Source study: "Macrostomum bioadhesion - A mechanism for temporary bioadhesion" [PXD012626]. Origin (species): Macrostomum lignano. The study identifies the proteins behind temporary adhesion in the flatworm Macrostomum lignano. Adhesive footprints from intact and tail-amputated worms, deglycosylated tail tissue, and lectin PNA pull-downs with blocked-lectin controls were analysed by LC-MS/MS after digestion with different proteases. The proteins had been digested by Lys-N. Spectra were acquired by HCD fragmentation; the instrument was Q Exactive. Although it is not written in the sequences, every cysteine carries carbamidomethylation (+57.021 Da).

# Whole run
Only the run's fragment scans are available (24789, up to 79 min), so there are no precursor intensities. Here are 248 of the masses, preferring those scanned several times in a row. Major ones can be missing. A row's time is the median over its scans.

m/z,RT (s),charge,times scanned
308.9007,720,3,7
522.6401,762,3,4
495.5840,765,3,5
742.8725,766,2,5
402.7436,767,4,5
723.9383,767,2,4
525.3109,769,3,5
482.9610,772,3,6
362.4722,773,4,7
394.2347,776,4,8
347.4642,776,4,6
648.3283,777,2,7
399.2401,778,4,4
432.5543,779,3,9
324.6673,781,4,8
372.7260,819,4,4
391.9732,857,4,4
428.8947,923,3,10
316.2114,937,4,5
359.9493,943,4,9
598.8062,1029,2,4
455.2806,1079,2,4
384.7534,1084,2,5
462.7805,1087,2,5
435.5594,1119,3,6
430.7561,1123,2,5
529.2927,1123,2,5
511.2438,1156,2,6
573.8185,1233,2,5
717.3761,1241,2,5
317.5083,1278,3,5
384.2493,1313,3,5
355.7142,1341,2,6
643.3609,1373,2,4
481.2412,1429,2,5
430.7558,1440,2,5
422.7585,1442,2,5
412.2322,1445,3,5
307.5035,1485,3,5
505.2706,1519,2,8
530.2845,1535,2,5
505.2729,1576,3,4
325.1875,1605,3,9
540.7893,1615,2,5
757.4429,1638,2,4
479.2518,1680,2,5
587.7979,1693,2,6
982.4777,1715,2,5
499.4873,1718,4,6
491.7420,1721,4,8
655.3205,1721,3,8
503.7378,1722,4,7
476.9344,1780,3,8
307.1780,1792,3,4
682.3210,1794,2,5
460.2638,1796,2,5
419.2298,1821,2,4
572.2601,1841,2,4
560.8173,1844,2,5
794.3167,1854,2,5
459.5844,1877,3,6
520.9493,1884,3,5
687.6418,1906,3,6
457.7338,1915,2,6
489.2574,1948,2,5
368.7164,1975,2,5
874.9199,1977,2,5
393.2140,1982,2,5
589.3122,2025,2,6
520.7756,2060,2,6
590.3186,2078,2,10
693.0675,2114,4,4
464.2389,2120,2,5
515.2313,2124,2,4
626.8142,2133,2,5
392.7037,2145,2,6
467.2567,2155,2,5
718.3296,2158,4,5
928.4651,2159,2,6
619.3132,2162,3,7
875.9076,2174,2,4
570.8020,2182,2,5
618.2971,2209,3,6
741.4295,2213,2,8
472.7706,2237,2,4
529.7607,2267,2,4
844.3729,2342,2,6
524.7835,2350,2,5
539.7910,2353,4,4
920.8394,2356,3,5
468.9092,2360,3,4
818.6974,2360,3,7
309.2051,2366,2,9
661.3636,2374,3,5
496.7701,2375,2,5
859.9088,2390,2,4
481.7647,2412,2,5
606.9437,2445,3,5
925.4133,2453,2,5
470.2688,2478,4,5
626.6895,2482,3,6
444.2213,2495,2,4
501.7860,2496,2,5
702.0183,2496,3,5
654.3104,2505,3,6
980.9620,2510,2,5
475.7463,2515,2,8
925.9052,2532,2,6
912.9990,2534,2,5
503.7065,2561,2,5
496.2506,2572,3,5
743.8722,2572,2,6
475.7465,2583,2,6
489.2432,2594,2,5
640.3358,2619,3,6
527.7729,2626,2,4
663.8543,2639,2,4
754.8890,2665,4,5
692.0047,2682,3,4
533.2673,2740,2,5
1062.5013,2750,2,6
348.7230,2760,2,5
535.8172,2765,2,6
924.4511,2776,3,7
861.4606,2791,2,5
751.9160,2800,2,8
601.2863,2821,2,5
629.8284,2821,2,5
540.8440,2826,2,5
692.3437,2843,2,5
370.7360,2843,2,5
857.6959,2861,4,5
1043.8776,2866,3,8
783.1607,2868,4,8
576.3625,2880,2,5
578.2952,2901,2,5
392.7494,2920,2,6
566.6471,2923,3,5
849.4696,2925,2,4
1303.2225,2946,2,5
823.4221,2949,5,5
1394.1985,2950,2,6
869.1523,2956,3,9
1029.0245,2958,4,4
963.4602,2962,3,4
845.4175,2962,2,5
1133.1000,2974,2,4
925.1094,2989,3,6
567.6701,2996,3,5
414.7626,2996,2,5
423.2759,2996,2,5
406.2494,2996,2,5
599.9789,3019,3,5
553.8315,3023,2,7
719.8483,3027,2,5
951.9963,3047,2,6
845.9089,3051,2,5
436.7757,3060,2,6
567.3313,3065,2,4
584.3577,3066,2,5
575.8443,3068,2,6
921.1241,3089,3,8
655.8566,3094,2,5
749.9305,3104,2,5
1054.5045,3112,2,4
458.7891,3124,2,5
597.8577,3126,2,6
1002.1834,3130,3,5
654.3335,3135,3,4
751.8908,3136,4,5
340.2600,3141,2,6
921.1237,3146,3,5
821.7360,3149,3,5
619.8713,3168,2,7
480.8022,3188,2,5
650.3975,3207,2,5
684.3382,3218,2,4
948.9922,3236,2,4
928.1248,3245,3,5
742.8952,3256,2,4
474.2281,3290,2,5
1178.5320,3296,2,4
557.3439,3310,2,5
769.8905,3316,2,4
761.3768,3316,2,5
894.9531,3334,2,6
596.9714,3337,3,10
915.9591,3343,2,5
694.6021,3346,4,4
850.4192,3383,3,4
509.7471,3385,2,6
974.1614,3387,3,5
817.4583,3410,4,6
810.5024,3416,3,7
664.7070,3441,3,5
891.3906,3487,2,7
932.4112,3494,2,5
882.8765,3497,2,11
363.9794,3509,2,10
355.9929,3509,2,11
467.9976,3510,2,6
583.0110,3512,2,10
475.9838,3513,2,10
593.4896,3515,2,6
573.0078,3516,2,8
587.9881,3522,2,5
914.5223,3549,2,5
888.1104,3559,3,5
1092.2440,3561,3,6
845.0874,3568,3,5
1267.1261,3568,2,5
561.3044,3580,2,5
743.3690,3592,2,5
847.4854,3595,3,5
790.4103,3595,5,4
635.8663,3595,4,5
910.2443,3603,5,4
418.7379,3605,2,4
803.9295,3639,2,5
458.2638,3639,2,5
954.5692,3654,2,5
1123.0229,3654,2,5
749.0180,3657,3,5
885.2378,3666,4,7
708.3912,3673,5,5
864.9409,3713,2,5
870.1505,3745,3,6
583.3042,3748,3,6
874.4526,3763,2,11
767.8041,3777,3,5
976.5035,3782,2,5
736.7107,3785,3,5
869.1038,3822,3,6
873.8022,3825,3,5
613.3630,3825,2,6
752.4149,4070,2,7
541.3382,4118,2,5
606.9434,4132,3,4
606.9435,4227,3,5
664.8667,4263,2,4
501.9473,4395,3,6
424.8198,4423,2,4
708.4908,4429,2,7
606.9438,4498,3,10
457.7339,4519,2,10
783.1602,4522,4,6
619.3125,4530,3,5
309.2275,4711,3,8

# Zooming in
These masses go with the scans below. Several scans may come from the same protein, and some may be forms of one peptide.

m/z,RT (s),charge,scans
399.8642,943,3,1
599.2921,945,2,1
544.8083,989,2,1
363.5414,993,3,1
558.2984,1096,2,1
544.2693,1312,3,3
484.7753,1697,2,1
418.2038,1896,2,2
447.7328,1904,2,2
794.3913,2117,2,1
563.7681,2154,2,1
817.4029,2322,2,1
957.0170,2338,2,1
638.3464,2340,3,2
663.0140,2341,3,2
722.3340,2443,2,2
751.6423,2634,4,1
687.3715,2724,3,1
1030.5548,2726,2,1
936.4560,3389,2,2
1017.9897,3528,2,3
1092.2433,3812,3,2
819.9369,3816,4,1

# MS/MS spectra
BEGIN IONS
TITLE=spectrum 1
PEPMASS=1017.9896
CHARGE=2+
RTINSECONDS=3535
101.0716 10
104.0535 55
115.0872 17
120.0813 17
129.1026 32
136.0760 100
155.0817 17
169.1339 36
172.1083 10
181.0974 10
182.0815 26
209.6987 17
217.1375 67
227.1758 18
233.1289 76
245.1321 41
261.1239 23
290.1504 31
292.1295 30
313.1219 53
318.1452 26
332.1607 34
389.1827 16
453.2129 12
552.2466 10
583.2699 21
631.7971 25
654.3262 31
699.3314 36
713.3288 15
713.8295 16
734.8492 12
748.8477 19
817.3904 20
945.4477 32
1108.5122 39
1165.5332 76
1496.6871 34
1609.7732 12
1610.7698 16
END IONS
First choice: KGTFGYYQYGPYAILMY - near certain, 99%
Source protein: Dynein light chain (A0A1I8FXY0)
Assignments: 101.0716 Q immonium; 104.0535 M immonium; 120.0813 F immonium; 136.0760 Y immonium; 155.0817 int. GP; 182.0815 y1; 217.1375 int. LM-CO; 227.1758 int. IL; 233.1289 int. PY-CO; 245.1321 int. LM; 261.1239 int. PY; 292.1295 int. YQ; 313.1219 y2; 318.1452 int. YGP; 332.1607 int. PYA; 389.1827 int. GPYA; 583.2699 b10 2+; 631.7971 b11 2+; 654.3262 b6; 713.3288 b12 2+; 713.8295 b12 2+ isotope; 748.8477 b13 2+; 817.3904 b7; 945.4477 b8; 1108.5122 b9; 1165.5332 b10; 1496.6871 b13; 1609.7732 b14; 1610.7698 b14 isotope

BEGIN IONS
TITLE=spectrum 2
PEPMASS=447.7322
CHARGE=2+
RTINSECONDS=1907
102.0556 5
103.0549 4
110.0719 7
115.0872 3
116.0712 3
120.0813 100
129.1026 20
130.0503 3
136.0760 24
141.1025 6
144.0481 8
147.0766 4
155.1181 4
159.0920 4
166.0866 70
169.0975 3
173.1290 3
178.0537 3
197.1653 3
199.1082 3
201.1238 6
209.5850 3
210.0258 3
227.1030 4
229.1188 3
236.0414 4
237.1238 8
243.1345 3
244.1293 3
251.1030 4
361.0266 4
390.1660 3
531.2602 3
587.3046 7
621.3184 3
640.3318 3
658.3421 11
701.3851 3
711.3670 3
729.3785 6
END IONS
First choice: KSLEEAAF - very likely, 90%
Source protein: Uncharacterized protein (BOX15_Mlig011356g1, A0A267GGB3)
Assignments: 102.0556 E immonium; 120.0813 F immonium; 166.0866 y1; 173.1290 int. SL-CO; 199.1082 b2-NH3; 201.1238 int. SL; 237.1238 y2; 243.1345 int. LE; 587.3046 b5; 640.3318 b6-H2O; 658.3421 b6; 701.3851 a7; 711.3670 b7-H2O; 729.3785 b7

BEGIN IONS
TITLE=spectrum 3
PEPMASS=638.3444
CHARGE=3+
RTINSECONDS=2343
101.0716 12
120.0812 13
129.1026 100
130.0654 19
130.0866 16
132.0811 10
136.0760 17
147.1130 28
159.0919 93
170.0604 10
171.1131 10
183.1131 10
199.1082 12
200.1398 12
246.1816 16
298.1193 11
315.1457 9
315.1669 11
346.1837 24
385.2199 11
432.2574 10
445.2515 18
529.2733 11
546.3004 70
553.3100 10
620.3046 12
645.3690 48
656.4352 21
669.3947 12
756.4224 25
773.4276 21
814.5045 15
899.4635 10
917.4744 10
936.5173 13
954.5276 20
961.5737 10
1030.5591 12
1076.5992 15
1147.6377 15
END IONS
First choice: KLDAQLSPTWQVTVGRN - very likely, 90%
Source protein: Dynein light chain (A0A1I8FXY0)
Assignments: 101.0716 Q immonium; 159.0919 W immonium; 171.1131 int. PT-CO; 199.1082 int. PT; 315.1457 int. WQ; 346.1837 y3; 445.2515 y4; 529.2733 y5-NH3; 546.3004 y5; 645.3690 y6; 669.3947 b6; 756.4224 b7; 773.4276 y7; 936.5173 b9-H2O; 954.5276 b9

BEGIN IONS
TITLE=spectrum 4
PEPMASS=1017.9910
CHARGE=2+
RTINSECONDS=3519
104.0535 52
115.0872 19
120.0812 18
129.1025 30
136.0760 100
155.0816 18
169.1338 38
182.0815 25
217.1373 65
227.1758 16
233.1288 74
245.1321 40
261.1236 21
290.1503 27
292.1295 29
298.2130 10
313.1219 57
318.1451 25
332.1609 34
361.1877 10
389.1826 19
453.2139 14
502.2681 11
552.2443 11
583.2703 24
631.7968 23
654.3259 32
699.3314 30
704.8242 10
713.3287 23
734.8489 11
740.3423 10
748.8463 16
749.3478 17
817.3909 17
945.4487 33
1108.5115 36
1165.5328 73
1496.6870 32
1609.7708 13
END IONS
The same precursor as scan 1 and at about the same time. Recurring here: that scan's b10 2+, b11 2+, b12 2+, b13, b13 2+, b14, y1 and y2.
First choice: KGTFGYYQYGPYAILMY - near certain, 99%
Source protein: Dynein light chain (A0A1I8FXY0)
Assignments: 104.0535 M immonium; 120.0812 F immonium; 136.0760 Y immonium; 155.0816 int. GP; 182.0815 y1; 217.1373 int. LM-CO; 227.1758 int. IL; 233.1288 int. PY-CO; 245.1321 int. LM; 261.1236 int. PY; 292.1295 int. YQ; 298.2130 int. AIL; 313.1219 y2; 318.1451 int. YGP; 332.1609 int. PYA; 389.1826 int. GPYA; 583.2703 b10 2+; 631.7968 b11 2+; 654.3259 b6; 713.3287 b12 2+; 748.8463 b13 2+; 749.3478 b13 2+ isotope; 817.3909 b7; 945.4487 b8; 1108.5115 b9; 1165.5328 b10; 1496.6870 b13; 1609.7708 b14

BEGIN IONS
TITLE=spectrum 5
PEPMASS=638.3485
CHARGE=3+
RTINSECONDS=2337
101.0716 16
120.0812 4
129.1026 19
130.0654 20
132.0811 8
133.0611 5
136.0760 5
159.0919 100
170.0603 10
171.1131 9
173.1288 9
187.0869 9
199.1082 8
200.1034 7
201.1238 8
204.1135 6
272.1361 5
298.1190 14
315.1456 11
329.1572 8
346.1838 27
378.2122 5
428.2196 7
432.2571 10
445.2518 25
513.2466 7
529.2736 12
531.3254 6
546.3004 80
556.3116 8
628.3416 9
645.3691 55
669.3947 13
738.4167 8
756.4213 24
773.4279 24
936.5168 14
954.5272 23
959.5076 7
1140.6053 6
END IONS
Same precursor as scan 3 and at about the same time. The peaks in common include scan 3's b6, b7, b9, y3, y4, y5, y6 and y7.
First choice: KLDAQLSPTWQVTVGRN - near certain, 99%
Source protein: Dynein light chain (A0A1I8FXY0)
Assignments: 101.0716 Q immonium; 133.0611 y1; 159.0919 W immonium; 171.1131 int. PT-CO; 173.1288 int. LS-CO; 199.1082 int. PT; 200.1034 int. AQ; 201.1238 int. LS; 272.1361 y2-NH3; 315.1456 int. WQ; 329.1572 y3-NH3; 346.1838 y3; 378.2122 y7-H2O 2+; 445.2518 y4; 513.2466 int. PTWQ; 529.2736 y5-NH3; 546.3004 y5; 556.3116 b5; 628.3416 y6-NH3; 645.3691 y6; 669.3947 b6; 738.4167 b7-H2O; 756.4213 b7; 773.4279 y7; 936.5168 b9-H2O; 954.5272 b9; 959.5076 y8; 1140.6053 b10

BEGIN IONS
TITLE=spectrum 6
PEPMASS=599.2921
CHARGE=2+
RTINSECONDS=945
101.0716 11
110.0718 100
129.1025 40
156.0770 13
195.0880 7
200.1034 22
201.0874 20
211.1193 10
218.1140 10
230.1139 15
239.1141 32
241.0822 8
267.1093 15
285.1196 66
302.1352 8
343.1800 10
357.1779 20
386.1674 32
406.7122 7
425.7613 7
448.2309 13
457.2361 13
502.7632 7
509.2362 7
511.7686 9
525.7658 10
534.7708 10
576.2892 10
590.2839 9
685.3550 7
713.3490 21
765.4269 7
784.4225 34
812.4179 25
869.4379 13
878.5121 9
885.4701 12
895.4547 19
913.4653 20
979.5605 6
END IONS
First choice: RNFASHVTHE - near certain, 99%
Source protein: Dynein light chain (A0A1I8FXY0)
Assignments: 110.0718 H immonium; 211.1193 int. TH-CO; 239.1141 int. TH; 267.1093 y2-H2O; 285.1196 y2; 357.1779 b6 2+; 386.1674 y3; 406.7122 b7 2+; 448.2309 b8-H2O 2+; 457.2361 b8 2+; 525.7658 b9 2+; 576.2892 b5; 590.2839 p-H2O 2+; 685.3550 a6; 713.3490 b6; 784.4225 a7; 812.4179 b7; 885.4701 a8; 895.4547 b8-H2O; 913.4653 b8

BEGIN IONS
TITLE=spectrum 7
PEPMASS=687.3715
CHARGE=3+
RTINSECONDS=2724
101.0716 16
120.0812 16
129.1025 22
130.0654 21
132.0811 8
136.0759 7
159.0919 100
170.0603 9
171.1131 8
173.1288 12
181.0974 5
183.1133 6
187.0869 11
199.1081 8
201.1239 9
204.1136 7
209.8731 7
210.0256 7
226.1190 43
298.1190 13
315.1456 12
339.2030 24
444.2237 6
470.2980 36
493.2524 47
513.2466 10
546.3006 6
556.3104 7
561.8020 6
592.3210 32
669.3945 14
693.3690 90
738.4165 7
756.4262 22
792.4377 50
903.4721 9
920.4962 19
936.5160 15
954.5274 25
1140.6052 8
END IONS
Compared with scan 5, the neutral mass is about 147.07 Da heavier. Shared peaks include that scan's b5, b6, b7, b9 and b10. Moved by the same mass: scan 5's y3 to 493.2524 (y4 here), y4 to 592.3210 (y5 here), y5 to 693.3690 (y6 here), y6 to 792.4377 (y7 here), y7 to 920.4962 (y8 here).
First choice: KLDAQLSPTWQVTVGRNF - near certain, 99%
Source protein: Dynein light chain (A0A1I8FXY0)
Assignments: 101.0716 Q immonium; 120.0812 F immonium; 159.0919 W immonium; 171.1131 int. PT-CO; 173.1288 int. LS-CO; 181.0974 int. PT-H2O; 183.1133 int. LS-H2O; 199.1081 int. PT; 201.1239 int. LS; 315.1456 int. WQ; 339.2030 b3-H2O; 493.2524 y4; 513.2466 int. PTWQ; 556.3104 b5; 561.8020 b10-H2O 2+; 592.3210 y5; 669.3945 b6; 693.3690 y6; 738.4165 b7-H2O; 756.4262 b7; 792.4377 y7; 903.4721 y8-NH3; 920.4962 y8; 936.5160 b9-H2O; 954.5274 b9; 1140.6052 b10

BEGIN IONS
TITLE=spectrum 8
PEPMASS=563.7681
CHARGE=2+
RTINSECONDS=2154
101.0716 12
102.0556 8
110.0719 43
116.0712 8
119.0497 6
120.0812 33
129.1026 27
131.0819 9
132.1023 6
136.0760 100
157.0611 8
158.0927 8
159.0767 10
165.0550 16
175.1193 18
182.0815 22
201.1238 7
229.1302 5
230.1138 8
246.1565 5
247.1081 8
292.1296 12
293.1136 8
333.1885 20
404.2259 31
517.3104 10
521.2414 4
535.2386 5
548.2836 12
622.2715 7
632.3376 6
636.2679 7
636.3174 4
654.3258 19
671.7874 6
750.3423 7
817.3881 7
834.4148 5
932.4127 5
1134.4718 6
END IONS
Against scan 1, the neutral mass is about 908.44 Da lighter. The peaks in common include scan 1's b6, b7 and y1.
First choice: KGTFGYYQY - very likely, 90%
Source protein: Dynein light chain (A0A1I8FXY0)
Assignments: 101.0716 Q immonium; 120.0812 F immonium; 136.0760 Y immonium; 182.0815 y1; 292.1296 y2-H2O; 293.1136 y2-NH3; 636.2679 y4; 636.3174 b6-H2O; 654.3258 b6; 817.3881 b7

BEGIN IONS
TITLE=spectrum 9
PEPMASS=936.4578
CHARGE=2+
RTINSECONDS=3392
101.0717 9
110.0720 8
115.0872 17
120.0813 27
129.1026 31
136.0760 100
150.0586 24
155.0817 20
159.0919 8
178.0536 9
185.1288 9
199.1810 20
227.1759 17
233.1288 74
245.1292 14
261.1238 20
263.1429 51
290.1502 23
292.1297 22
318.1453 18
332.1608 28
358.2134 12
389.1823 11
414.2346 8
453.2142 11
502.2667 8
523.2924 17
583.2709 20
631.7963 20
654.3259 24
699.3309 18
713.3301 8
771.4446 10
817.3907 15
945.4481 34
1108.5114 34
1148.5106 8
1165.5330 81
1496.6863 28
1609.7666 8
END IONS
Relative to scan 1, the neutral mass is about 163.06 Da lighter. Shared peaks include that scan's b8, b9, b10, b10 2+, b11 2+, b12 2+, b13 and b14. Moved by the same mass: scan 1's y2 to 150.0586 (y1 here).
First choice: KGTFGYYQYGPYAILM - near certain, 99%
Source protein: Dynein light chain (A0A1I8FXY0)
Assignments: 101.0717 Q immonium; 120.0813 F immonium; 136.0760 Y immonium; 150.0586 y1; 155.0817 int. GP; 185.1288 int. AI; 199.1810 int. IL-CO; 227.1759 int. IL; 233.1288 int. PY-CO; 261.1238 int. PY; 263.1429 y2; 292.1297 int. YQ; 318.1453 int. YGP; 332.1608 int. PYA; 358.2134 y3-H2O; 389.1823 int. GPYA; 583.2709 b10 2+; 631.7963 b11 2+; 654.3259 b6; 713.3301 b12 2+; 817.3907 b7; 945.4481 b8; 1108.5114 b9; 1148.5106 b10-NH3; 1165.5330 b10; 1496.6863 b13; 1609.7666 b14

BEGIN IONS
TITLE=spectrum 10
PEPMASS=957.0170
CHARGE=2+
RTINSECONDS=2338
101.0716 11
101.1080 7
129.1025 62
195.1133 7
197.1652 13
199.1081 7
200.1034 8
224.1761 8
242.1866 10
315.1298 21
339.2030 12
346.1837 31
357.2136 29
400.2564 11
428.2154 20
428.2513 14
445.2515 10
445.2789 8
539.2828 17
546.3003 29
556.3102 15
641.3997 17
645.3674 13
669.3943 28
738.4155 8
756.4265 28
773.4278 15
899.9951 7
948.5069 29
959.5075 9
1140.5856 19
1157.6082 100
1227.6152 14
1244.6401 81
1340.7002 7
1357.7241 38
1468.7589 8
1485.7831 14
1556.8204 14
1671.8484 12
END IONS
The same neutral mass as scan 5, in a different charge state and at about the same time. The peaks in common include scan 5's b6, b7, y3, y4, y5, y6, y7 and y8.
First choice: KLDAQLSPTWQVTVGRN - near certain, 99%
Source protein: Dynein light chain (A0A1I8FXY0)
Assignments: 101.0716 Q immonium; 101.1080 a1; 199.1081 int. PT; 200.1034 int. AQ; 224.1761 b2-H2O; 242.1866 b2; 315.1298 int. DAQ; 339.2030 b3-H2O; 346.1837 y3; 357.2136 b3; 400.2564 a4; 428.2154 int. LDAQ; 428.2513 b4; 445.2515 y4; 539.2828 b5-NH3; 546.3003 y5; 556.3102 b5; 641.3997 a6; 645.3674 y6; 669.3943 b6; 738.4155 b7-H2O; 756.4265 b7; 773.4278 y7; 948.5069 p-NH3 2+; 959.5075 y8; 1157.6082 y10; 1227.6152 y11-NH3; 1244.6401 y11; 1340.7002 y12-NH3; 1357.7241 y12; 1485.7831 y13; 1556.8204 y14; 1671.8484 y15

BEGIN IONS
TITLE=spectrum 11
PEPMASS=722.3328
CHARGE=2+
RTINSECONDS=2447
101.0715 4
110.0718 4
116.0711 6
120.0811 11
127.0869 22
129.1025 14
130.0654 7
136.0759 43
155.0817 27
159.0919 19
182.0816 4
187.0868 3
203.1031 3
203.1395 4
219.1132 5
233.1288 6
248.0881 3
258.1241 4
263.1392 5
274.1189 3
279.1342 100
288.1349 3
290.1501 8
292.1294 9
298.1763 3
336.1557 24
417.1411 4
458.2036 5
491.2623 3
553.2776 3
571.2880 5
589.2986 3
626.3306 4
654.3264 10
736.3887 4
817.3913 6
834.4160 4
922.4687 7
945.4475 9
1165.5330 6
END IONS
Against scan 8, the neutral mass is about 317.13 Da heavier. Recurring here: scan 8's b6, b7 and y1.
First choice: KGTFGYYQYGPY - near certain, 99%
Source protein: Dynein light chain (A0A1I8FXY0)
Assignments: 101.0715 Q immonium; 120.0811 F immonium; 127.0869 int. GP-CO; 136.0759 Y immonium; 155.0817 int. GP; 182.0816 y1; 279.1342 y2; 292.1294 int. YQ; 336.1557 y3; 491.2623 b5; 626.3306 a6; 654.3264 b6; 817.3913 b7; 945.4475 b8; 1165.5330 b10

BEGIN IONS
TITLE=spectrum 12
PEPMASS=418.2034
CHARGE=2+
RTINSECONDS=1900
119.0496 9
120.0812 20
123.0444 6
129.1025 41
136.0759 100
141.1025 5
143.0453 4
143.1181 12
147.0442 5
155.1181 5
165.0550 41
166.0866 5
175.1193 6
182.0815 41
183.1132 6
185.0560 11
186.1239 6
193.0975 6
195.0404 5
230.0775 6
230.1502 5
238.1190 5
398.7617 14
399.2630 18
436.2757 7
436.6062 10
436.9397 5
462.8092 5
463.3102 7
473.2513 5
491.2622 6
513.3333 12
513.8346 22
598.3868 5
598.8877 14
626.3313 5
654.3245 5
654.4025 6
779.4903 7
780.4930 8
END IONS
Relative to scan 11, this peptide measures about 608.26 Da lighter. Shared peaks include that scan's b5, b6 and y1.
First choice: KGTFGYY - very likely, 95%
Source protein: Dynein light chain (A0A1I8FXY0)
Assignments: 120.0812 F immonium; 136.0759 Y immonium; 182.0815 y1; 186.1239 b2; 473.2513 b5-H2O; 491.2622 b5; 626.3313 a6; 654.3245 b6

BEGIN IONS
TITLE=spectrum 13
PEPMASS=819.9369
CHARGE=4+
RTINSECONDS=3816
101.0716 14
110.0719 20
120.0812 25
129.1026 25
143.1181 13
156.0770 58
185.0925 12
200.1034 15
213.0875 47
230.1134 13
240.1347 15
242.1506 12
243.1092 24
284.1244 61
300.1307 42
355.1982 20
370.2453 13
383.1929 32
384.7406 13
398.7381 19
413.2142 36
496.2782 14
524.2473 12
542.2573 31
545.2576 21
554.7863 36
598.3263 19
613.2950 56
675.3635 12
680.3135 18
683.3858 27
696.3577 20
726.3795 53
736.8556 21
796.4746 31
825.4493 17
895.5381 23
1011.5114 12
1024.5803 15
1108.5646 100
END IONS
First choice: KQIAQNLVENGATLQMGIGSIPDAVLAELGSH with an M+2 precursor - near certain, 98%
Source protein: Uncharacterized protein (BOX15_Mlig011356g1, A0A267GGB3)
Assignments: 101.0716 Q immonium; 110.0719 H immonium; 156.0770 y1; 185.0925 int. PD-CO; 200.1034 int. AQ; 213.0875 int. PD; 230.1134 int. GAT; 240.1347 b2-NH3; 242.1506 int. QI; 243.1092 y2; 284.1244 int. PDA; 300.1307 y3; 355.1982 int. GSIP; 370.2453 b3; 383.1929 int. PDAV; 398.7381 b7 2+; 413.2142 y4; 496.2782 int. PDAVL; 524.2473 y5-H2O; 542.2573 y5; 554.7863 y11 2+; 598.3263 b11 2+; 613.2950 y6; 675.3635 b13-H2O 2+; 683.3858 b6; 726.3795 y7; 796.4746 b7; 825.4493 y8; 895.5381 b8; 1011.5114 y10; 1024.5803 b9; 1108.5646 y11

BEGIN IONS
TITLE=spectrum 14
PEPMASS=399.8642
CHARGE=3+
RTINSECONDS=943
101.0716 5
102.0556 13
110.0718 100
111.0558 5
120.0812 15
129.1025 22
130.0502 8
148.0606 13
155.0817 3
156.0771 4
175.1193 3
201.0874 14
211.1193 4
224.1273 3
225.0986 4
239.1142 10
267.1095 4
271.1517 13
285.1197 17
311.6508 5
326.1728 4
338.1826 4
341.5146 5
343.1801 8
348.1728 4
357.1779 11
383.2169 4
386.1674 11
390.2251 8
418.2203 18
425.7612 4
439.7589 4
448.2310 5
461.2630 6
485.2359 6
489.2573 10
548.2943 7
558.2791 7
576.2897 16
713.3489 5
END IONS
The same neutral mass as scan 6, in a different charge state and at about the same time. Recurring here: that scan's b5, b6, b6 2+, y2 and y3.
First choice: RNFASHVTHE - near certain, 99%
Source protein: Dynein light chain (A0A1I8FXY0)
Assignments: 102.0556 E immonium; 110.0718 H immonium; 120.0812 F immonium; 130.0502 y1-H2O; 148.0606 y1; 211.1193 int. TH-CO; 225.0986 int. SH; 239.1142 int. TH; 267.1095 y2-H2O; 271.1517 b2; 285.1197 y2; 311.6508 y5 2+; 338.1826 int. HVT; 348.1728 b6-H2O 2+; 357.1779 b6 2+; 386.1674 y3; 390.2251 a3; 418.2203 b3; 448.2310 b8-H2O 2+; 461.2630 a4; 485.2359 y4; 489.2573 b4; 548.2943 a5; 558.2791 b5-H2O; 576.2897 b5; 713.3489 b6

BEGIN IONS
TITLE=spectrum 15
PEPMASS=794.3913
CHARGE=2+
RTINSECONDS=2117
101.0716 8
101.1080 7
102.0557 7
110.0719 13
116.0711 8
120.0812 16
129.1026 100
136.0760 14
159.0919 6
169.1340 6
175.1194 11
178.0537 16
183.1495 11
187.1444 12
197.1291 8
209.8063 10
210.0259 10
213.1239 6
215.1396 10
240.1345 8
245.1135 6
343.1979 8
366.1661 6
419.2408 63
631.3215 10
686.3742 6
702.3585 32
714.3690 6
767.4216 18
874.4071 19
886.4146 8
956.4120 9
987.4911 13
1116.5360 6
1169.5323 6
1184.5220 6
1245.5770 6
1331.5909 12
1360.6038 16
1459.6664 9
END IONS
First choice: KVDEELGDAPDFRP - near certain, 99%
Source protein: TAR DNA-binding protein 43 (A0A1I8HE07)
Assignments: 101.1080 a1; 102.0557 E immonium; 116.0711 y1; 120.0812 F immonium; 343.1979 b3; 419.2408 y3; 631.3215 y5; 686.3742 a6; 702.3585 y6; 714.3690 b6; 874.4071 y8; 886.4146 b8; 987.4911 y9; 1116.5360 y10; 1169.5323 b11; 1245.5770 y11; 1360.6038 y12; 1459.6664 y13

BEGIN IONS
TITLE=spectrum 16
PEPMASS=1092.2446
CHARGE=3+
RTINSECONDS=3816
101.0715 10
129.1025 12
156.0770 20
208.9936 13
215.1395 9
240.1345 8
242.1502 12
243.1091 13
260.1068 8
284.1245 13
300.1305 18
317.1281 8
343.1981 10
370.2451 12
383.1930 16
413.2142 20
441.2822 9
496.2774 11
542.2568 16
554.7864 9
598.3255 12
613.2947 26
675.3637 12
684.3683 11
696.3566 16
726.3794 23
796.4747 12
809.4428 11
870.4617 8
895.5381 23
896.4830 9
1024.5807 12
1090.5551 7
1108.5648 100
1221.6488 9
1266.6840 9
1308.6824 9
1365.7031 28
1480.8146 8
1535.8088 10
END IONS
First choice: KQIAQNLVENGATLQMGIGSIPDAVLAELGSH - near certain, 99%
Source protein: Uncharacterized protein (BOX15_Mlig011356g1, A0A267GGB3)
Assignments: 101.0715 Q immonium; 156.0770 y1; 215.1395 int. TL; 240.1345 b2-NH3; 242.1502 int. QI; 243.1091 y2; 260.1068 int. QM; 284.1245 int. PDA; 300.1305 y3; 317.1281 int. QMG; 343.1981 int. TLQ; 370.2451 b3; 383.1930 int. PDAV; 413.2142 y4; 441.2822 b4; 496.2774 int. PDAVL; 542.2568 y5; 554.7864 y11 2+; 598.3255 b11 2+; 613.2947 y6; 675.3637 b13-H2O 2+; 684.3683 b13 2+; 726.3794 y7; 796.4747 b7; 870.4617 b16 2+; 895.5381 b8; 896.4830 y9; 1024.5807 b9; 1090.5551 y11-H2O; 1108.5648 y11; 1221.6488 y12; 1266.6840 b12; 1308.6824 y13; 1365.7031 y14; 1480.8146 b14; 1535.8088 y16

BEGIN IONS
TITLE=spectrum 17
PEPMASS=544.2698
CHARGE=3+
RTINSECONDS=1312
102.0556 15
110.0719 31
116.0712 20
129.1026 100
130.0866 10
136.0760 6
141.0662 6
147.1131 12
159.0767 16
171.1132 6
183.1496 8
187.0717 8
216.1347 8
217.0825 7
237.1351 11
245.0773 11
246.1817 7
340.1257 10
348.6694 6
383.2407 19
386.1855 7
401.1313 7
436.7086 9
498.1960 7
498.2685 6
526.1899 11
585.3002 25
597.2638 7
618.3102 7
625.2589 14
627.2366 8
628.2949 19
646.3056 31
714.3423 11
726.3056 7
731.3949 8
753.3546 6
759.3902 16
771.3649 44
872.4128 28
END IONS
First choice: KVDESSLTGESDHVK - near certain, 99%
Source protein: Calcium-transporting ATPase (BOX15_Mlig009734g1, A0A267E4K2)
Assignments: 102.0556 E immonium; 110.0719 H immonium; 129.1026 y1-H2O; 130.0866 y1-NH3; 141.0662 int. TG-H2O; 147.1131 y1; 159.0767 int. TG; 187.0717 int. GE; 217.0825 int. ES; 237.1351 int. HV; 245.0773 int. DE; 246.1817 y2; 340.1257 int. SDH; 348.6694 y6-H2O 2+; 383.2407 y3; 386.1855 y7 2+; 436.7086 y8 2+; 498.2685 y4; 585.3002 y5; 618.3102 a6; 628.2949 b6-H2O; 646.3056 b6; 714.3423 y6; 731.3949 a7; 753.3546 y7-H2O; 759.3902 b7; 771.3649 y7; 872.4128 y8

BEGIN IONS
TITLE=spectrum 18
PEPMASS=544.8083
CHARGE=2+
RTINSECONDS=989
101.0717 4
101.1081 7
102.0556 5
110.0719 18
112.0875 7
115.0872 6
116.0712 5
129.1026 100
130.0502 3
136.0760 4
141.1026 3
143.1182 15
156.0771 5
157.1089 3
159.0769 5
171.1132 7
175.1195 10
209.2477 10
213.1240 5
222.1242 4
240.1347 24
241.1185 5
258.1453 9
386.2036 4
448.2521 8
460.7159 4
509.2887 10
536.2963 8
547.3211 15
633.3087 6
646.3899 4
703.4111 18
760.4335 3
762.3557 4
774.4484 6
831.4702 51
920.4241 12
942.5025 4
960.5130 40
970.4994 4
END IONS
First choice: KEGAGVVTTRA - near certain, 99%
Source protein: Uncharacterized protein (BOX15_Mlig011356g1, A0A267GGB3)
Assignments: 101.1081 a1; 102.0556 E immonium; 112.0875 R-NH3 immonium; 240.1347 b2-H2O; 241.1185 b2-NH3; 258.1453 b2; 386.2036 b4; 448.2521 y4; 536.2963 p-NH3 2+; 547.3211 y5; 646.3899 y6; 703.4111 y7; 774.4484 y8; 831.4702 y9; 942.5025 y10-H2O; 960.5130 y10

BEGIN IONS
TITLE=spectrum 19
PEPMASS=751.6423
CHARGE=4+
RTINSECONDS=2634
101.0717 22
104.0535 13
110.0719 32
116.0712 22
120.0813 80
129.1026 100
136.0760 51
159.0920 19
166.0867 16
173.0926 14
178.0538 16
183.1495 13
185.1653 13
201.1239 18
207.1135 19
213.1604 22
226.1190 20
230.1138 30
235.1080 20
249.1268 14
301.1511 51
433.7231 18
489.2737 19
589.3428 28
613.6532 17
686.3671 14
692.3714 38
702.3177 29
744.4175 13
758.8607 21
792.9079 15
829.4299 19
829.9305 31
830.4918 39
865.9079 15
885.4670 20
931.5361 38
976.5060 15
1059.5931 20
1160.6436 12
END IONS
First choice: KDLGVHSEMFSDGIVDLTQTGAITNARK - very likely, 90%
Source protein: Uncharacterized protein (BOX15_Mlig011356g1, A0A267GGB3)
Assignments: 101.0717 Q immonium; 104.0535 M immonium; 110.0719 H immonium; 120.0813 F immonium; 129.1026 y1-H2O; 226.1190 b2-H2O; 230.1138 int. TGA; 433.7231 b8 2+; 589.3428 y5; 686.3671 y13-NH3 2+; 702.3177 b13 2+; 744.4175 y14 2+; 758.8607 b14 2+; 830.4918 y8; 865.9079 b16 2+; 931.5361 y9; 1059.5931 y10; 1160.6436 y11

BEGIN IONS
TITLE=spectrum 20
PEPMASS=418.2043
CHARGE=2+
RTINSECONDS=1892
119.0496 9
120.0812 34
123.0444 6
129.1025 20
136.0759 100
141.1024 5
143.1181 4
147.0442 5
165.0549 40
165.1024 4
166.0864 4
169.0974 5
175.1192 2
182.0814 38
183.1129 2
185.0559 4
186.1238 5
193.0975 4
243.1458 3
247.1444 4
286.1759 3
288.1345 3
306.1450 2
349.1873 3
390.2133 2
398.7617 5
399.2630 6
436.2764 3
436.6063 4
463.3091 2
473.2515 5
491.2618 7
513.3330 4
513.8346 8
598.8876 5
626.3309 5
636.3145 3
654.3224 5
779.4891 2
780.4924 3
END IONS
Same precursor as scan 12 and at about the same time. The peaks in common include scan 12's b2, b5, b6 and y1.
First choice: KGTFGYY - very likely, 90%
Source protein: Dynein light chain (A0A1I8FXY0)
Assignments: 120.0812 F immonium; 136.0759 Y immonium; 169.0974 b2-NH3; 182.0814 y1; 186.1238 b2; 288.1345 int. GTF-H2O; 306.1450 int. GTF; 473.2515 b5-H2O; 491.2618 b5; 626.3309 a6; 636.3145 b6-H2O; 654.3224 b6

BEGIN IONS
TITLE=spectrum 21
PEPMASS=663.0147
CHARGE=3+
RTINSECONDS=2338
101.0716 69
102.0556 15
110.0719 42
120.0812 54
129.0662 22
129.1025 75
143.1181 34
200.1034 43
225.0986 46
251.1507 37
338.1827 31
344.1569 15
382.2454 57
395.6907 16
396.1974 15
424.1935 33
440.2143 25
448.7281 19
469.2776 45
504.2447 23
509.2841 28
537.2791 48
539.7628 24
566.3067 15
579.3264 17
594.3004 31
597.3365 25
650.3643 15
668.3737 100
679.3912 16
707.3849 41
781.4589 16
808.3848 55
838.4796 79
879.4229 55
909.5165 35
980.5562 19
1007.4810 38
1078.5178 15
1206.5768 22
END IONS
First choice: no peptide assigned

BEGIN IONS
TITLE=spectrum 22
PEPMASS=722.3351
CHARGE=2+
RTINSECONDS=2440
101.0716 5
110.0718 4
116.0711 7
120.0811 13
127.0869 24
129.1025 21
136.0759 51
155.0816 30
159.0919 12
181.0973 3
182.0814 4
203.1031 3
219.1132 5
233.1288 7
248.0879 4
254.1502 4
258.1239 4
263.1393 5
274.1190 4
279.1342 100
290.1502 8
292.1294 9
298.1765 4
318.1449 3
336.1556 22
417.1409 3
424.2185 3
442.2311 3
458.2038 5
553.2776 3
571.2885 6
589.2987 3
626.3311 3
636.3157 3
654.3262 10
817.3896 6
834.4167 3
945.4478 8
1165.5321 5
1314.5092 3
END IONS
The same precursor as scan 11 and at about the same time. Shared peaks include scan 11's b6, b7, b8, b10, y1, y2 and y3.
First choice: KGTFGYYQYGPY - near certain, 99%
Source protein: Dynein light chain (A0A1I8FXY0)
Assignments: 101.0716 Q immonium; 120.0811 F immonium; 127.0869 int. GP-CO; 136.0759 Y immonium; 155.0816 int. GP; 182.0814 y1; 279.1342 y2; 292.1294 int. YQ; 318.1449 y3-H2O; 336.1556 y3; 626.3311 a6; 636.3157 b6-H2O; 654.3262 b6; 817.3896 b7; 945.4478 b8; 1165.5321 b10

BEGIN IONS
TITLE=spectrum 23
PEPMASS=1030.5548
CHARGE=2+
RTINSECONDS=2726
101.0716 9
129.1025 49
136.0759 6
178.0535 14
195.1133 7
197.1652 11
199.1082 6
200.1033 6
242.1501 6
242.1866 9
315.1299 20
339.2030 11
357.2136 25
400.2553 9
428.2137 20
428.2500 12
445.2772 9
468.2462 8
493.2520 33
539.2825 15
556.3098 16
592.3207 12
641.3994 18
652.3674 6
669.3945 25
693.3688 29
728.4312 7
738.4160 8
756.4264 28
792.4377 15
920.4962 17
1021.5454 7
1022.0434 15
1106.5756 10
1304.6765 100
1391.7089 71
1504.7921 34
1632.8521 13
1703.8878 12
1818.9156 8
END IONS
The same neutral mass as scan 7, in a different charge state and at about the same time. The peaks in common include that scan's b5, b6, b7, y4, y5, y6, y7 and y8.
First choice: KLDAQLSPTWQVTVGRNF - near certain, 99%
Source protein: Dynein light chain (A0A1I8FXY0)
Assignments: 101.0716 Q immonium; 199.1082 int. PT; 200.1033 int. AQ; 242.1501 int. QL; 242.1866 b2; 315.1299 int. DAQ; 339.2030 b3-H2O; 357.2136 b3; 400.2553 a4; 428.2137 int. LDAQ; 428.2500 b4; 493.2520 y4; 539.2825 b5-NH3; 556.3098 b5; 592.3207 y5; 641.3994 a6; 652.3674 b6-NH3; 669.3945 b6; 693.3688 y6; 728.4312 a7; 738.4160 b7-H2O; 756.4264 b7; 792.4377 y7; 920.4962 y8; 1021.5454 p-H2O 2+; 1022.0434 p-NH3 2+; 1106.5756 y9; 1304.6765 y11; 1391.7089 y12; 1504.7921 y13; 1632.8521 y14; 1703.8878 y15; 1818.9156 y16

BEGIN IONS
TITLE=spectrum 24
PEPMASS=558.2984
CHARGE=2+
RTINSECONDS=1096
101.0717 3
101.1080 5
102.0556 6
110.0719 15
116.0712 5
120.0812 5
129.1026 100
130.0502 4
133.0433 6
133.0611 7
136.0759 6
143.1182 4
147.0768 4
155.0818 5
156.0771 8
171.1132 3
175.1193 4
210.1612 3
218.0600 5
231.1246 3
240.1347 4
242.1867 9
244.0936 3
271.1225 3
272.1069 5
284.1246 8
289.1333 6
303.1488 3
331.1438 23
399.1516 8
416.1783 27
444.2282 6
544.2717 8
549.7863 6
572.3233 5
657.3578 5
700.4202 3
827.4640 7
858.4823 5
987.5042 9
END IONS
First choice: KCGILKPGEN - near certain, 99%
Source protein: Calcium-transporting ATPase (BOX15_Mlig009734g1, A0A267E4K2)
Assignments: 101.1080 a1; 102.0556 E immonium; 133.0433 C(cam) immonium; 133.0611 y1; 244.0936 y2-H2O; 271.1225 b2-H2O; 272.1069 b2-NH3; 284.1246 int. PGE; 289.1333 b2; 331.1438 int. CGI; 399.1516 y4-NH3; 416.1783 y4; 444.2282 int. CGIL; 544.2717 y5; 549.7863 p-NH3 2+; 572.3233 b5; 657.3578 y6; 700.4202 b6; 827.4640 y8

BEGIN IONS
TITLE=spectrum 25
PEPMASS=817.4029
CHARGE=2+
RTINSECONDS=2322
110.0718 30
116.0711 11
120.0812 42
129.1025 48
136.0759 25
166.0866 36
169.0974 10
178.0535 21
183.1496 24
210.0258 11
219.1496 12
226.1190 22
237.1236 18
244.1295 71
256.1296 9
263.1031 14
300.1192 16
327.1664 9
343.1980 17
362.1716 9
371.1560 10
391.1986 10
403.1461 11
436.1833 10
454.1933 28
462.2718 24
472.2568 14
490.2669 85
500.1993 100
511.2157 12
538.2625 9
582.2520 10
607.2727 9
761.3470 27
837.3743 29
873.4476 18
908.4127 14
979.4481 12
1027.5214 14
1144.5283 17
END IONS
First choice: KDFVPASAGPGPSDAAF - very likely, 90%
Source protein: Calcium-transporting ATPase (BOX15_Mlig009734g1, A0A267E4K2)
Assignments: 120.0812 F immonium; 166.0866 y1; 169.0974 int. PA; 226.1190 b2-H2O; 237.1236 y2; 244.1295 b2; 256.1296 int. PAS; 263.1031 int. DF; 300.1192 int. PSD; 327.1664 int. PASA; 362.1716 int. DFV; 371.1560 int. PSDA; 391.1986 b3; 454.1933 int. PGPSD; 462.2718 a4; 472.2568 b4-H2O; 490.2669 b4; 607.2727 y6; 761.3470 y8; 873.4476 b9; 1027.5214 b11; 1144.5283 y13

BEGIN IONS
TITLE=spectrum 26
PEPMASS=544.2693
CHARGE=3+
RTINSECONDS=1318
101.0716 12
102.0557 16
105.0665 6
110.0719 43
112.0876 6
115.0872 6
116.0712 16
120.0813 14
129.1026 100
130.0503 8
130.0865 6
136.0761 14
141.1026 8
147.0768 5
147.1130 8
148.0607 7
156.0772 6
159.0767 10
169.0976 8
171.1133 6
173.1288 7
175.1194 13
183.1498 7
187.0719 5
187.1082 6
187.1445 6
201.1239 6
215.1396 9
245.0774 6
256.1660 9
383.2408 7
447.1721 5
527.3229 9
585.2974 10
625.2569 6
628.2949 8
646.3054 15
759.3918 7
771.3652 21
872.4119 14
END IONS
The same precursor as scan 17 and at about the same time. Shared peaks include that scan's b6, b7, y1, y3, y5, y7 and y8.
First choice: KVDESSLTGESDHVK - very likely, 90%
Source protein: Calcium-transporting ATPase (BOX15_Mlig009734g1, A0A267E4K2)
Assignments: 102.0557 E immonium; 110.0719 H immonium; 129.1026 y1-H2O; 130.0865 y1-NH3; 147.1130 y1; 383.2408 y3; 585.2974 y5; 628.2949 b6-H2O; 646.3054 b6; 759.3918 b7; 771.3652 y7; 872.4119 y8

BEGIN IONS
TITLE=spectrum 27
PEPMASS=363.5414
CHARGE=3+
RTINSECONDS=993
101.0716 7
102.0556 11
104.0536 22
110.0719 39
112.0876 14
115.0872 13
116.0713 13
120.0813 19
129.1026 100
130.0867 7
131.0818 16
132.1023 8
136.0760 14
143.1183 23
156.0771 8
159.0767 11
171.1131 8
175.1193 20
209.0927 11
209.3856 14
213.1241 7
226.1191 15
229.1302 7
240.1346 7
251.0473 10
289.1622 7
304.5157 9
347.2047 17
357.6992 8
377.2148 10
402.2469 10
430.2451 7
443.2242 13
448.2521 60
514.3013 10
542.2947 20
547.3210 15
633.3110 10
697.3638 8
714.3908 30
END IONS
First choice: KEGAGVVTTRA - very likely, 90%
Source protein: Uncharacterized protein (BOX15_Mlig011356g1, A0A267GGB3)
Assignments: 102.0556 E immonium; 112.0876 R-NH3 immonium; 229.1302 y2-NH3; 240.1346 b2-H2O; 347.2047 y3; 430.2451 y4-H2O; 443.2242 b5; 448.2521 y4; 514.3013 a6; 542.2947 b6; 547.3210 y5

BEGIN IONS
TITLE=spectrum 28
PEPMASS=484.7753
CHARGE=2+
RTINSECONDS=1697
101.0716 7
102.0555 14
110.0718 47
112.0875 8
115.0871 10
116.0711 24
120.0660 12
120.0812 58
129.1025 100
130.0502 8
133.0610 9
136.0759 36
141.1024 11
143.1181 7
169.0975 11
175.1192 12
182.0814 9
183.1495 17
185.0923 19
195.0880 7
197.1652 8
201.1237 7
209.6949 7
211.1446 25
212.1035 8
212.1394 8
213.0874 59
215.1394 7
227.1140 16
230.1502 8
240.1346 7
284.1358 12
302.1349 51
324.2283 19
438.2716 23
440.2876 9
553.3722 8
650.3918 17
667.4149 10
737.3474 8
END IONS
First choice: KTPLLNPDA - very likely, 90%
Source protein: Calcium-transporting ATPase (BOX15_Mlig009734g1, A0A267E4K2)
Assignments: 212.1394 b2-H2O; 230.1502 b2; 302.1349 y3; 440.2876 b4; 553.3722 b5; 650.3918 b6-NH3; 667.4149 b6

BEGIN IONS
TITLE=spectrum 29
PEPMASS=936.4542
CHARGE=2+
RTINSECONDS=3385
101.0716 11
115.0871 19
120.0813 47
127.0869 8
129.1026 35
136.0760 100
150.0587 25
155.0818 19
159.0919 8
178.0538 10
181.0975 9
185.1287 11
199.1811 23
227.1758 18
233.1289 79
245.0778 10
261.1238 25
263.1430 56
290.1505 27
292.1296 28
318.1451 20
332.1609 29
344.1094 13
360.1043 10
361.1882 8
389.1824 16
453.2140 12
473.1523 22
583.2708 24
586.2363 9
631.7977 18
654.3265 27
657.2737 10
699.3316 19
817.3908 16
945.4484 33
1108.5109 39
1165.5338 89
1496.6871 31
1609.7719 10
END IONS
Same precursor as scan 9 and at about the same time. Recurring here: scan 9's b9, b10, b10 2+, b11 2+, b13, b14, y1 and y2.
First choice: KGTFGYYQYGPYAILM - near certain, 99%
Source protein: Dynein light chain (A0A1I8FXY0)
Assignments: 101.0716 Q immonium; 120.0813 F immonium; 127.0869 int. GP-CO; 136.0760 Y immonium; 150.0587 y1; 155.0818 int. GP; 185.1287 int. AI; 199.1811 int. IL-CO; 227.1758 int. IL; 233.1289 int. PY-CO; 261.1238 int. PY; 263.1430 y2; 292.1296 int. YQ; 318.1451 int. YGP; 332.1609 int. PYA; 389.1824 int. GPYA; 583.2708 b10 2+; 631.7977 b11 2+; 654.3265 b6; 817.3908 b7; 945.4484 b8; 1108.5109 b9; 1165.5338 b10; 1496.6871 b13; 1609.7719 b14

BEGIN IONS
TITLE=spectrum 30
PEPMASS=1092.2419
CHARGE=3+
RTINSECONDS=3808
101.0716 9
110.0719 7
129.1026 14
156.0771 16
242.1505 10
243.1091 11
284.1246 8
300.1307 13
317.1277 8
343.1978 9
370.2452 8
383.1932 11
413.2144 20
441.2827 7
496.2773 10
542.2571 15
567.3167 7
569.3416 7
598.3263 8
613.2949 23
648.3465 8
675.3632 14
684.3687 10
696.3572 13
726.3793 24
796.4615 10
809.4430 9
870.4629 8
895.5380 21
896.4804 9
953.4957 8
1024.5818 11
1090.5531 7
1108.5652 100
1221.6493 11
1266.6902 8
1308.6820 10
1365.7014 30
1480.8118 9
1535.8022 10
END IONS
Same precursor as scan 16 and at about the same time. The peaks in common include scan 16's y6, y7, y9, y11, y12, y13, y14 and y16.
First choice: KQIAQNLVENGATLQMGIGSIPDAVLAELGSH - near certain, 99%
Source protein: Uncharacterized protein (BOX15_Mlig011356g1, A0A267GGB3)
Assignments: 101.0716 Q immonium; 110.0719 H immonium; 156.0771 y1; 242.1505 int. QI; 243.1091 y2; 284.1246 int. PDA; 300.1307 y3; 317.1277 int. QMG; 343.1978 int. TLQ; 370.2452 b3; 383.1932 int. PDAV; 413.2144 y4; 441.2827 b4; 496.2773 int. PDAVL; 542.2571 y5; 567.3167 int. PDAVLA; 569.3416 b5; 598.3263 b11 2+; 613.2949 y6; 675.3632 b13-H2O 2+; 684.3687 b13 2+; 726.3793 y7; 796.4615 b7; 870.4629 b16 2+; 895.5380 b8; 896.4804 y9; 1024.5818 b9; 1090.5531 y11-H2O; 1108.5652 y11; 1221.6493 y12; 1266.6902 b12; 1308.6820 y13; 1365.7014 y14; 1480.8118 b14; 1535.8022 y16

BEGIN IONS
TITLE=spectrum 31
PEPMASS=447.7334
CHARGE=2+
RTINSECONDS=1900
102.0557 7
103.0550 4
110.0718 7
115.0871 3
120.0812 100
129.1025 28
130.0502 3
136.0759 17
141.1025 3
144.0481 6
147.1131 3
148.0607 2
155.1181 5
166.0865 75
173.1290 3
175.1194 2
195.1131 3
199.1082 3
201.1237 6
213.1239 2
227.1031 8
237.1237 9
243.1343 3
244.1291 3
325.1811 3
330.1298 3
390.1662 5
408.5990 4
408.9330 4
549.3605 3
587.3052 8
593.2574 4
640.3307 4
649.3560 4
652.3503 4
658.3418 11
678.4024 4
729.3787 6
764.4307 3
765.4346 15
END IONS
The same precursor as scan 2 and at about the same time. The peaks in common include scan 2's b5, b6, b7, y1 and y2.
First choice: KSLEEAAF - very likely, 90%
Source protein: Uncharacterized protein (BOX15_Mlig011356g1, A0A267GGB3)
Assignments: 102.0557 E immonium; 120.0812 F immonium; 166.0865 y1; 173.1290 int. SL-CO; 199.1082 b2-NH3; 201.1237 int. SL; 237.1237 y2; 243.1343 int. LE; 330.1298 int. EEA; 587.3052 b5; 640.3307 b6-H2O; 658.3418 b6; 729.3787 b7

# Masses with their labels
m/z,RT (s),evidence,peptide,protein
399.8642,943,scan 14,RNFASHVTHE,Dynein light chain (A0A1I8FXY0)
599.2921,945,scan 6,RNFASHVTHE,Dynein light chain (A0A1I8FXY0)
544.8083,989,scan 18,KEGAGVVTTRA,Uncharacterized protein (A0A267GGB3)
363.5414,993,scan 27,KEGAGVVTTRA,Uncharacterized protein (A0A267GGB3)
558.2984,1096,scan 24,KCGILKPGEN,Calcium-transporting ATPase (A0A267E4K2)
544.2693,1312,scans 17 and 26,KVDESSLTGESDHVK,Calcium-transporting ATPase (A0A267E4K2)
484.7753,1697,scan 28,KTPLLNPDA,Calcium-transporting ATPase (A0A267E4K2)
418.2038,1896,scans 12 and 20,KGTFGYY,Dynein light chain (A0A1I8FXY0)
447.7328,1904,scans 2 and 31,KSLEEAAF,Uncharacterized protein (A0A267GGB3)
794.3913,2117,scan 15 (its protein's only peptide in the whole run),KVDEELGDAPDFRP,TAR DNA-binding protein 43 (A0A1I8HE07) (rests on one peptide)
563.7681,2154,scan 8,KGTFGYYQY,Dynein light chain (A0A1I8FXY0)
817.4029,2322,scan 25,KDFVPASAGPGPSDAAF,Calcium-transporting ATPase (A0A267E4K2)
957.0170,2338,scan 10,KLDAQLSPTWQVTVGRN,Dynein light chain (A0A1I8FXY0)
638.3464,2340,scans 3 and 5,KLDAQLSPTWQVTVGRN,Dynein light chain (A0A1I8FXY0)
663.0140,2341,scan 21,unlabelled,-
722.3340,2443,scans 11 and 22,KGTFGYYQYGPY,Dynein light chain (A0A1I8FXY0)
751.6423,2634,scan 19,KDLGVHSEMFSDGIVDLTQTGAITNARK,Uncharacterized protein (A0A267GGB3)
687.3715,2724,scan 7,KLDAQLSPTWQVTVGRNF,Dynein light chain (A0A1I8FXY0)
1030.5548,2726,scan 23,KLDAQLSPTWQVTVGRNF,Dynein light chain (A0A1I8FXY0)
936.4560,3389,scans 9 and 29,KGTFGYYQYGPYAILM,Dynein light chain (A0A1I8FXY0)
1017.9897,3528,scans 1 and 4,KGTFGYYQYGPYAILMY,Dynein light chain (A0A1I8FXY0)
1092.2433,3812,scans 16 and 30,KQIAQNLVENGATLQMGIGSIPDAVLAELGSH,Uncharacterized protein (A0A267GGB3)
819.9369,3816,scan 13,KQIAQNLVENGATLQMGIGSIPDAVLAELGSH with an M+2 precursor,Uncharacterized protein (A0A267GGB3)

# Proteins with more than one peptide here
- Scans 1, 3, 4, 5, 6, 7, 8, 9, 10, 11, 12, 14, 20, 22, 23 and 29: 8 peptides of Dynein light chain (A0A1I8FXY0). These scans cover residues 111-152 of its 156 residues.
- Scans 2, 13, 16, 18, 19, 27, 30 and 31: 4 peptides of Uncharacterized protein (BOX15_Mlig011356g1, A0A267GGB3). These scans cover residues 239-298, 414-424 and 460-467 of its 477 residues.
- Scans 17, 24, 25, 26 and 28: 4 peptides of Calcium-transporting ATPase (BOX15_Mlig009734g1, A0A267E4K2). These scans cover residues 215-229, 299-307, 646-662 and 725-734 of its 1183 residues.